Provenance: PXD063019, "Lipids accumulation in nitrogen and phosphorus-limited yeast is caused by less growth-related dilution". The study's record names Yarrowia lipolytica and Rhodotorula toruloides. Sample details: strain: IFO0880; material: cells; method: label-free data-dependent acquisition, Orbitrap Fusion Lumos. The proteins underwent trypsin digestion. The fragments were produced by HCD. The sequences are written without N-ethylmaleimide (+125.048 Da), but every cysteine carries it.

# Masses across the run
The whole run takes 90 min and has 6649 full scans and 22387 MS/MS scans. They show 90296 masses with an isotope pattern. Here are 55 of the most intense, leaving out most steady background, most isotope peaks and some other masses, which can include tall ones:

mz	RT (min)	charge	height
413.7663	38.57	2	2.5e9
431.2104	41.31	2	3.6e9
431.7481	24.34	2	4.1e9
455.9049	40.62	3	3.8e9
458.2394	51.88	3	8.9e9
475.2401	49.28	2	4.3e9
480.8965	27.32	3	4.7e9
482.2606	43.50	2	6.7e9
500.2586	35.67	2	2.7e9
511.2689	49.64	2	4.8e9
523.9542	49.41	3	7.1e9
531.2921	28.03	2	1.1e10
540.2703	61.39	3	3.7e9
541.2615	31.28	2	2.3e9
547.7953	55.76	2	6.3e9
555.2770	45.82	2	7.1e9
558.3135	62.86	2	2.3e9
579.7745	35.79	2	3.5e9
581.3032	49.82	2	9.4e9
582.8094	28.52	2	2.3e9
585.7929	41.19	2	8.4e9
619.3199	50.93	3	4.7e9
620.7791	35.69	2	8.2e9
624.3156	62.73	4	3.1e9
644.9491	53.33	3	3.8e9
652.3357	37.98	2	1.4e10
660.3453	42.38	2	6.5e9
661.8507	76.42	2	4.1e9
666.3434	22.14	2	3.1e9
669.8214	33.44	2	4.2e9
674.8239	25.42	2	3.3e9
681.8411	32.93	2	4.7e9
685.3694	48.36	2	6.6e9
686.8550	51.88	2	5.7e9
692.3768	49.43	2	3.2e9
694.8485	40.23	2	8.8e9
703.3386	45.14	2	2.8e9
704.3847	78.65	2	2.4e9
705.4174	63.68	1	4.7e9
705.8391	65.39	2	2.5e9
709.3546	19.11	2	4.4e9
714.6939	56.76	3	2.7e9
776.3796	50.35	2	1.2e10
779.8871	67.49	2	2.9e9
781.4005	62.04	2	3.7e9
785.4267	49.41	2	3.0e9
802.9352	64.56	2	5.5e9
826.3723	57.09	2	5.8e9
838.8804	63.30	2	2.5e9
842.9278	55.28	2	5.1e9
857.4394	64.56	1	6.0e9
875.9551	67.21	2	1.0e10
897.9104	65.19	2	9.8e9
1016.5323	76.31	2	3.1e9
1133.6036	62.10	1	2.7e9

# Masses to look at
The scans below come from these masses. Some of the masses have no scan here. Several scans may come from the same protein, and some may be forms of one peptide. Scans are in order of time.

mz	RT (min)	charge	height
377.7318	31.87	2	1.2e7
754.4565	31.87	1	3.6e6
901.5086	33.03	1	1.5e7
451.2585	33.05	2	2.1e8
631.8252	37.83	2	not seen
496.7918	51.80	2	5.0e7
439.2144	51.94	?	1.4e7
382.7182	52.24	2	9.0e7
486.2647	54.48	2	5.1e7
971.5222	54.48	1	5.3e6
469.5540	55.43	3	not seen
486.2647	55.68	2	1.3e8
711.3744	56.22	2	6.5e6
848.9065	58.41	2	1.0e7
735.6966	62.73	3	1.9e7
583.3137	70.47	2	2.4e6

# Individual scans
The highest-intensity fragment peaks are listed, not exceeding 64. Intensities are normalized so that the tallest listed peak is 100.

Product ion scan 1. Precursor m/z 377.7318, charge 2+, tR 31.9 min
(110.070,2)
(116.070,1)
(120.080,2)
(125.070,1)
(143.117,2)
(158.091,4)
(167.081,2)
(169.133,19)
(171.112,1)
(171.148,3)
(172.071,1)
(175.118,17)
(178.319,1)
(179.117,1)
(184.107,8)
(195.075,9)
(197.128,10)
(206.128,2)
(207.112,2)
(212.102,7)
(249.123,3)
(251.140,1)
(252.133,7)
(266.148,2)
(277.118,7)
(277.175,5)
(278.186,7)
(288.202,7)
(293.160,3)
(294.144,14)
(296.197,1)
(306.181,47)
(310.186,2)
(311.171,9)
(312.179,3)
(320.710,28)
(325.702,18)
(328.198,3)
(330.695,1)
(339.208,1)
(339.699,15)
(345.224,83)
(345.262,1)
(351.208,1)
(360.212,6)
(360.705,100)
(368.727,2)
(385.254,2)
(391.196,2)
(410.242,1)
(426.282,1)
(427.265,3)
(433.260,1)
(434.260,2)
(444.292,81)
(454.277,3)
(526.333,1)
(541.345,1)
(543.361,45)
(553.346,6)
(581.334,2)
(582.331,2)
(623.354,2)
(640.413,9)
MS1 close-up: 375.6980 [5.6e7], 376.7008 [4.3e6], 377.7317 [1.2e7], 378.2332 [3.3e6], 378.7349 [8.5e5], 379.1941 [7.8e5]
Proposed peptide: NPVVGIR
Match confidence: 99%
Ions assigned: 175.118 = y1, 288.202 = y2, 345.224 = y3, 444.292 = y4, 543.361 = y5, 640.413 = y6, 320.710 = y6++, 212.102 = b2, 311.171 = b3, 410.242 = b4, 158.091 = y1-NH3, 328.198 = y3-NH3, 426.282 = y4-H2O, 427.265 = y4-NH3, 526.333 = y5-NH3, 195.075 = b2-NH3, 293.160 = b3-H2O, 294.144 = b3-NH3, 184.107 = a2, 368.727 = parent-H2O++, 143.117 = int(GI-CO), 169.133 = int(PV-CO), 171.112 = int(GI), 197.128 = int(PV), 296.197 = int(PVV)

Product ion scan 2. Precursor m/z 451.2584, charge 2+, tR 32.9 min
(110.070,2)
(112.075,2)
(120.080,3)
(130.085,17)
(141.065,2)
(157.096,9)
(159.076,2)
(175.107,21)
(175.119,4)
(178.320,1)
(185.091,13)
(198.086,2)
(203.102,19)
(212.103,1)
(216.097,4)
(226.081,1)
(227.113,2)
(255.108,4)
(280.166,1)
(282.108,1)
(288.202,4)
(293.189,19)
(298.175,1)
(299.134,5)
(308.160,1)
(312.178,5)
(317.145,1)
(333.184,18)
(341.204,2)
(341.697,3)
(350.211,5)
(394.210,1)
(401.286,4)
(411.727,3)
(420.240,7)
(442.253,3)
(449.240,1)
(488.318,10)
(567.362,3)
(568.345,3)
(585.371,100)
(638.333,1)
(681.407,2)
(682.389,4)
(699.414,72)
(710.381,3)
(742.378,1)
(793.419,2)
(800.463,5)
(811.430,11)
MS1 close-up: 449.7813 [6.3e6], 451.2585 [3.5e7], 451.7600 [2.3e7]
Proposed peptide: TTNPSLLR
Match confidence: 99%
Ions assigned: 175.119 = y1, 288.202 = y2, 401.286 = y3, 488.318 = y4, 585.371 = y5, 293.189 = y5++, 699.414 = y6, 350.211 = y6++, 800.463 = y7, 203.102 = b2, 317.145 = b3, 567.362 = y5-H2O, 568.345 = y5-NH3, 681.407 = y6-H2O, 682.389 = y6-NH3, 341.204 = y6-H2O++, 341.697 = y6-NH3++, 185.091 = b2-H2O, 299.134 = b3-H2O, 175.107 = a2, 442.253 = parent-H2O++, 198.086 = int(TN-H2O), 212.103 = int(NP), 216.097 = int(TN), 280.166 = int(PSL-H2O), 298.175 = int(PSL)

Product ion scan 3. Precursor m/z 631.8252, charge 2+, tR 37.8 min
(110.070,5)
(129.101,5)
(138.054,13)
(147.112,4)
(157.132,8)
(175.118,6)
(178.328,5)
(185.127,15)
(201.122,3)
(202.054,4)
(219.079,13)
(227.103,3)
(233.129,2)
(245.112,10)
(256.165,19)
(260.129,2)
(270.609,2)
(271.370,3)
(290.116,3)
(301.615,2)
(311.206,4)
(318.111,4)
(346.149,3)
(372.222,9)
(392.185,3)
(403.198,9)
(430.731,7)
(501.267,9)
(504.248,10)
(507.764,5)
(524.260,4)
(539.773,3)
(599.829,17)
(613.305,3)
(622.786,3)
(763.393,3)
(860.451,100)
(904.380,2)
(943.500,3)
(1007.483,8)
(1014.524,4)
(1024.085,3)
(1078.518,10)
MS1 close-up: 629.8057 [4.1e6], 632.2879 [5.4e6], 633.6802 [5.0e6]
Proposed peptide: LAAM[+15.9949]PYVEGPAK
Match confidence: 99%
Ions assigned: 147.112 = y1, 372.222 = y4, 501.267 = y5, 763.393 = y7, 860.451 = y8, 430.731 = y8++, 1007.483 = y9, 504.248 = y9++, 1078.518 = y10, 539.773 = y10++, 185.127 = b2, 256.165 = b3, 403.198 = b4, 129.101 = y1-H2O, 201.122 = y2-NH3, 1014.524 = y10-CH4SO, 507.764 = y10-CH4SO++, 157.132 = a2, 599.829 = parent-CH4SO++, 219.079 = int(AM[+15.9949]), 290.116 = int(AAM[+15.9949])

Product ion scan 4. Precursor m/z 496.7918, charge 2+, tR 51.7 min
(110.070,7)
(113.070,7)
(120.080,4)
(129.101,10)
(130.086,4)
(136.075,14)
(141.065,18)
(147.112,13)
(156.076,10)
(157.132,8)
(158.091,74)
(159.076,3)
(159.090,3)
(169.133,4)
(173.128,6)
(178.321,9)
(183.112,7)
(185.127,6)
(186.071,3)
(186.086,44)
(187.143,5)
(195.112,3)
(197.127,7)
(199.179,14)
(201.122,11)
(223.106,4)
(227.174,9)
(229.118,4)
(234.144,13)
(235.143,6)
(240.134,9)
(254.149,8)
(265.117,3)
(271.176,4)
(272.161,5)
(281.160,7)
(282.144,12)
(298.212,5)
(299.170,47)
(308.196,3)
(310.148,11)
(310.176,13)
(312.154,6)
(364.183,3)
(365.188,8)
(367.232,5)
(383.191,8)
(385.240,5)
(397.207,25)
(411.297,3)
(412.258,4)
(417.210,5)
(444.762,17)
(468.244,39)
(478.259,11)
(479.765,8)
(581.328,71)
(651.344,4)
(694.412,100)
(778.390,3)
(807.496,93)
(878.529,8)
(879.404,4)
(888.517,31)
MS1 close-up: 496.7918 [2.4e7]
Proposed peptide: NALILASYK
Match confidence: 99%
Ions assigned: 147.112 = y1, 310.176 = y2, 397.207 = y3, 468.244 = y4, 581.328 = y5, 694.412 = y6, 807.496 = y7, 878.529 = y8, 186.086 = b2, 299.170 = b3, 412.258 = b4, 129.101 = y1-H2O, 130.086 = y1-NH3, 281.160 = b3-H2O, 282.144 = b3-NH3, 158.091 = a2, 271.176 = a3, 141.065 = int(AS-H2O), 157.132 = int(AL-CO), 159.076 = int(AS), 185.127 = int(AL), 199.179 = int(LI-CO), 227.174 = int(LI), 254.149 = int(LAS-H2O), 272.161 = int(LAS), 298.212 = int(ALI), 385.240 = int(ILAS), 411.297 = int(ALIL), 136.075 = Y immonium

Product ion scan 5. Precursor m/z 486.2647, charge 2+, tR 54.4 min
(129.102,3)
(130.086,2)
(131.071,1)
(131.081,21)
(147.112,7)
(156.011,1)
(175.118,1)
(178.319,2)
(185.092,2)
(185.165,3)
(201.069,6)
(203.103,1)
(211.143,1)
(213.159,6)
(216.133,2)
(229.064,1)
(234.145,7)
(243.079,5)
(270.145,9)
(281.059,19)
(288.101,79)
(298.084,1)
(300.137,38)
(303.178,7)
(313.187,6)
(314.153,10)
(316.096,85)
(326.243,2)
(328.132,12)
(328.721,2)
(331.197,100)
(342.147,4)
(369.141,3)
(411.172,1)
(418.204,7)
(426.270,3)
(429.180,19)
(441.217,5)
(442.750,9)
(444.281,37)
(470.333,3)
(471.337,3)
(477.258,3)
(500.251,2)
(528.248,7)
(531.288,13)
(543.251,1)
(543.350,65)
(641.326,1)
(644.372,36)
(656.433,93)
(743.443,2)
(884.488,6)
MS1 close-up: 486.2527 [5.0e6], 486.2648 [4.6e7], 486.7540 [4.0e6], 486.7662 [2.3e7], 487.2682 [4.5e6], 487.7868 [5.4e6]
Proposed peptide: SCIVLPSK
Match confidence: 99%
Ions assigned: 147.112 = y1, 234.145 = y2, 331.197 = y3, 444.281 = y4, 543.350 = y5, 656.433 = y6, 328.721 = y6++, 884.488 = y7, 442.750 = y7++, 316.096 = b2, 429.180 = b3, 528.248 = b4, 641.326 = b5, 129.102 = y1-H2O, 130.086 = y1-NH3, 216.133 = y2-H2O, 313.187 = y3-H2O, 426.270 = y4-H2O, 298.084 = b2-H2O, 411.172 = b3-H2O, 288.101 = a2, 500.251 = a4, 477.258 = parent-H2O++, 185.092 = int(PS), 185.165 = int(IV-CO), 211.143 = int(LP), 213.159 = int(IV), 314.153 = int(CI-CO), 326.243 = int(IVL), 342.147 = int(CI)
Probable co-eluting peptide: CVLLDGAR/2 at m/z 486.25, with 175.118 = y1, 303.178 = y3, 328.132 = b2, 418.204 = y4, 441.217 = b3, 531.288 = y5, 644.372 = y6, 743.443 = y7

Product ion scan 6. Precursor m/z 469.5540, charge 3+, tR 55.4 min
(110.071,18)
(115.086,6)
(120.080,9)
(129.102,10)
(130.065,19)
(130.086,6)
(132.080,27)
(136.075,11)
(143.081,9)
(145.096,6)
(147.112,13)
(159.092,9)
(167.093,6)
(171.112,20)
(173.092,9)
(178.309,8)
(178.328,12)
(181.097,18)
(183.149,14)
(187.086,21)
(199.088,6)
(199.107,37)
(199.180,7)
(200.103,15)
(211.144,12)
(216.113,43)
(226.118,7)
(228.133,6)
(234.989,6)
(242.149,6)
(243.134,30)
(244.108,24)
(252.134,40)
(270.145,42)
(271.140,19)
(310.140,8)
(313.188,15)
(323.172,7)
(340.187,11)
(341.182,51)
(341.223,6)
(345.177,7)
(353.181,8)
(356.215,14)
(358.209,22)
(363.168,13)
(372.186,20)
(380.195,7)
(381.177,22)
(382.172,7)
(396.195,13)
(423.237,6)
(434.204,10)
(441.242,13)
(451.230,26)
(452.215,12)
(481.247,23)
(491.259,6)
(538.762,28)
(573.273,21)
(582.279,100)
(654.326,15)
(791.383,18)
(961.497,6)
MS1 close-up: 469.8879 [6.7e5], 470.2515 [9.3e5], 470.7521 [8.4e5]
Proposed peptide: GWSN[+0.9840]GLHYTGWK
Match confidence: 99%
Ions assigned: 147.112 = y1, 491.259 = y4, 654.326 = y5, 791.383 = y6, 396.195 = y6++, 961.497 = y8, 481.247 = y8++, 538.762 = y9++, 582.279 = y10++, 244.108 = b2, 129.102 = y1-H2O, 130.086 = y1-NH3, 573.273 = y10-H2O++, 216.113 = a2, 110.071 = H immonium, 136.075 = Y immonium, 159.092 = W immonium

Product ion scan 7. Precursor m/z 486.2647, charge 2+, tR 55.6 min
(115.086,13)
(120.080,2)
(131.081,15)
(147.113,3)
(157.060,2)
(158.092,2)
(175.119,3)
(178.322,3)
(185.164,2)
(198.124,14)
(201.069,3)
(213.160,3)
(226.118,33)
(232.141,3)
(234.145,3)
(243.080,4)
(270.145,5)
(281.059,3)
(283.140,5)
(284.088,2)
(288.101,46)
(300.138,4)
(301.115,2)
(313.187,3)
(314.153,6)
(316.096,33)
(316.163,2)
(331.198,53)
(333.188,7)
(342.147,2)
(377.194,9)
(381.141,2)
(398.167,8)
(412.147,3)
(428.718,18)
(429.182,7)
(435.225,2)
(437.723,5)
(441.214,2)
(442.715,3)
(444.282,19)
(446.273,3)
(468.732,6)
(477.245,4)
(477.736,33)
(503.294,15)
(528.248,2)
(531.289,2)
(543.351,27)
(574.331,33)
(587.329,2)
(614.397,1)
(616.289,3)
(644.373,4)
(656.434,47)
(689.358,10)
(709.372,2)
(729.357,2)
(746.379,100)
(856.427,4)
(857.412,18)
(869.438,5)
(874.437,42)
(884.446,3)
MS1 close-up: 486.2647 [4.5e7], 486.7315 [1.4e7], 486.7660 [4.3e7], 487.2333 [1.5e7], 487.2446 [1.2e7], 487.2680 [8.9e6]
The same precursor as scan 5. Shared peaks include that scan's b3, b4, y1, y2, y3, y4, y5 and y6.
Proposed peptide: SCIVLPSK
Match confidence: 99%
Ions assigned: 147.113 = y1, 234.145 = y2, 331.198 = y3, 444.282 = y4, 543.351 = y5, 656.434 = y6, 316.096 = b2, 429.182 = b3, 528.248 = b4, 313.187 = y3-H2O, 288.101 = a2, 441.214 = int(CIV)

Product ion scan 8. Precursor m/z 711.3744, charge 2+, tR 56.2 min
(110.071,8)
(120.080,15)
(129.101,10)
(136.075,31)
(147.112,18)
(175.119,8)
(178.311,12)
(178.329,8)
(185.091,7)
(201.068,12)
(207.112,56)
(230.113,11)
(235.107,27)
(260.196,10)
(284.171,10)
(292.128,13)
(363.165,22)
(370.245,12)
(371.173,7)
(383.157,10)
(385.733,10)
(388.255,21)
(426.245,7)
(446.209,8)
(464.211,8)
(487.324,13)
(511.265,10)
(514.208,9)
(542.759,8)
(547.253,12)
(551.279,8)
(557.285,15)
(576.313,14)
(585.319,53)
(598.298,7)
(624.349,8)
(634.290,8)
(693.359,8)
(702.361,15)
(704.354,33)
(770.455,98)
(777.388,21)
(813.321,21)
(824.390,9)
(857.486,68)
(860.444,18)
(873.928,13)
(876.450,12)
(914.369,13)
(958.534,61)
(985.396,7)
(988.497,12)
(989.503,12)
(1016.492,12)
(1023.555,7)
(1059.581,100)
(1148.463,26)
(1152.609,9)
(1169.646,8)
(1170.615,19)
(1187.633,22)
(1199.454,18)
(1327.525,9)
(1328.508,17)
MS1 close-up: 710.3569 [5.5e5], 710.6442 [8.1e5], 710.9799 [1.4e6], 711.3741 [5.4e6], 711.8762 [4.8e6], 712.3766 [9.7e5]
Proposed peptide: AYQTTSPWVQIK
Match confidence: 99%
Ions assigned: 147.112 = y1, 260.196 = y2, 388.255 = y3, 487.324 = y4, 770.455 = y6, 385.733 = y6++, 857.486 = y7, 958.534 = y8, 1059.581 = y9, 1187.633 = y10, 235.107 = b2, 363.165 = b3, 464.211 = b4, 129.101 = y1-H2O, 370.245 = y3-H2O, 1170.615 = y10-NH3, 585.319 = y10-H2O++, 547.253 = b5-H2O, 1016.492 = b9-H2O, 207.112 = a2, 702.361 = parent-H2O++, 185.091 = int(SP), 230.113 = int(QT), 292.128 = int(YQ), 371.173 = int(SPW), 511.265 = int(PWVQ), 624.349 = int(PWVQI), 136.075 = Y immonium

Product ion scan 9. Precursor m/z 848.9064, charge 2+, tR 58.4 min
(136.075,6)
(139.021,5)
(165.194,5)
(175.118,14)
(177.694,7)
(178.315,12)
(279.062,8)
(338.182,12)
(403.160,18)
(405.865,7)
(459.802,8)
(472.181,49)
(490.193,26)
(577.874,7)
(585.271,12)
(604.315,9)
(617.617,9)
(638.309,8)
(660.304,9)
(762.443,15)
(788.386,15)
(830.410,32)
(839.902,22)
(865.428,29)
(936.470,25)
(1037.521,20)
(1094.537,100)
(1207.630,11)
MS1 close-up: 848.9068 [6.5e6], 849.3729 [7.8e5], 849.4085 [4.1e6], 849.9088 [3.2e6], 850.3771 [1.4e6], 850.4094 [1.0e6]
Proposed peptide: [-18.0106]-EYQSLGTAGGLYHYR
Match confidence: 75%
Alternatives: something else 25%
Ions assigned: 175.118 = y1, 338.182 = y2, 638.309 = y4, 865.428 = y7, 936.470 = y8, 1037.521 = y9, 1094.537 = y10, 1207.630 = y11, 604.315 = y11++, 403.160 = b3, 490.193 = b4, 660.304 = b6, 472.181 = b4-H2O, 585.271 = b5-H2O, 839.902 = parent-H2O++, 136.075 = Y immonium

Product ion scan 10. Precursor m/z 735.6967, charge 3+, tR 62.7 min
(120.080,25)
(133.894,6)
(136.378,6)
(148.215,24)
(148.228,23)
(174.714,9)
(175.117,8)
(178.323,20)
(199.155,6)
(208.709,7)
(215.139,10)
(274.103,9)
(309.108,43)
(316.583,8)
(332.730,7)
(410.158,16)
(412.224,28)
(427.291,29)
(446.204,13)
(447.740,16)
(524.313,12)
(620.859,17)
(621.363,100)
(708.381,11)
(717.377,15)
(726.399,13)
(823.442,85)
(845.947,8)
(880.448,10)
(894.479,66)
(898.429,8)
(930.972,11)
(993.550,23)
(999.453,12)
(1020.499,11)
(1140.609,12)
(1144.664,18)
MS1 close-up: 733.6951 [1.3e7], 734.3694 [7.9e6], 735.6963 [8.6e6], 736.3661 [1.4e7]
Proposed peptide: DGTATGSSLTSSFVAPSLNAHGK
Match confidence: 90%
Ions assigned: 412.224 = y4, 726.399 = y7, 823.442 = y8, 894.479 = y9, 447.740 = y9++, 993.550 = y10, 1140.609 = y11, 708.381 = y14++, 880.448 = y18++, 930.972 = y19++, 274.103 = b3, 215.139 = int(LT), 120.080 = F immonium

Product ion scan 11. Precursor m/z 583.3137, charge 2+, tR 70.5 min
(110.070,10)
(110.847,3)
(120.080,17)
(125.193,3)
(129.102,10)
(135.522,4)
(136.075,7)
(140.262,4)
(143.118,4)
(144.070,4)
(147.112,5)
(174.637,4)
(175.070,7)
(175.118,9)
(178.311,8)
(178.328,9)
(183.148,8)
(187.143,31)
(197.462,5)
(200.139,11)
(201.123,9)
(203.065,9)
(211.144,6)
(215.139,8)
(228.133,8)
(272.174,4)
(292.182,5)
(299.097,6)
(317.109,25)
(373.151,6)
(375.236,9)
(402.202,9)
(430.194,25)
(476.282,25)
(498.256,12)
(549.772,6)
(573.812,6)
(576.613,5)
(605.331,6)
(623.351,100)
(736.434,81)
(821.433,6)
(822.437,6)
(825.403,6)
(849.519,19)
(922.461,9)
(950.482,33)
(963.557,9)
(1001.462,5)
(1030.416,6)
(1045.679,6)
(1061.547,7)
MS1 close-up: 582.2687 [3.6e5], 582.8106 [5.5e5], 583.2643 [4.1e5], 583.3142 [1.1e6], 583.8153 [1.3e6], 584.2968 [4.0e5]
Proposed peptide: DSNLLFTSIR
Match confidence: 99%
Ions assigned: 175.118 = y1, 375.236 = y3, 476.282 = y4, 623.351 = y5, 736.434 = y6, 849.519 = y7, 963.557 = y8, 203.065 = b2, 317.109 = b3, 430.194 = b4, 299.097 = b3-H2O, 175.070 = a2, 200.139 = int(NL-CO), 201.123 = int(SI), 228.133 = int(NL), 120.080 = F immonium

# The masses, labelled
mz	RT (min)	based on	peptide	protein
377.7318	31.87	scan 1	NPVVGIR	ZZ-type domain-containing protein (A0A0K3CMQ8)
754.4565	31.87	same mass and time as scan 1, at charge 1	NPVVGIR	ZZ-type domain-containing protein (A0A0K3CMQ8)
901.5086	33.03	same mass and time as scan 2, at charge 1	TTNPSLLR	mannose-1-phosphate guanylyltransferase (A0A0K3CU80)
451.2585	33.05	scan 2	TTNPSLLR	mannose-1-phosphate guanylyltransferase (A0A0K3CU80)
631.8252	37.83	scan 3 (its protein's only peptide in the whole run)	LAAM[+15.9949]PYVEGPAK	Neuroguidin-like protein (A0A0K3C795) (rests on one peptide)
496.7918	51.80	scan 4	NALILASYK	mannose-1-phosphate guanylyltransferase (A0A0K3CU80)
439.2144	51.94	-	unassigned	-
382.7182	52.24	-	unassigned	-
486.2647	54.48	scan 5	SCIVLPSK	mannose-1-phosphate guanylyltransferase (A0A0K3CU80)
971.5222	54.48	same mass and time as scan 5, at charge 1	SCIVLPSK	mannose-1-phosphate guanylyltransferase (A0A0K3CU80)
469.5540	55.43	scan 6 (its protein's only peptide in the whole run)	GWSN[+0.9840]GLHYTGWK	S1/P1 nuclease (A0A0K3CL07) (rests on one peptide)
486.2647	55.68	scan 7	SCIVLPSK	mannose-1-phosphate guanylyltransferase (A0A0K3CU80)
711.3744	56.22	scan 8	AYQTTSPWVQIK	mannose-1-phosphate guanylyltransferase (A0A0K3CU80)
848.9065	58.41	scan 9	[-18.0106]-EYQSLGTAGGLYHYR (uncertain)	mannose-1-phosphate guanylyltransferase (A0A0K3CU80), if the peptide is right
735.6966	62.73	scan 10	DGTATGSSLTSSFVAPSLNAHGK	ZZ-type domain-containing protein (A0A0K3CMQ8)
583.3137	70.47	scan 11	DSNLLFTSIR	mannose-1-phosphate guanylyltransferase (A0A0K3CU80)

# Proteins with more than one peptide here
- Scans 1 and 10: 2 peptides of ZZ-type domain-containing protein (FGENESH: predicted gene_8.162, A0A0K3CMQ8). These scans cover residues 421-427 and 761-783 of its 888 residues.
- Scans 2, 4, 5, 7, 8 and 11: 5 peptides of mannose-1-phosphate guanylyltransferase (FGENESH: predicted gene_14.192, A0A0K3CU80). These scans cover residues 210-219, 259-270, 279-295 and 417-424 of its 436 residues. Scan 9 may belong here too.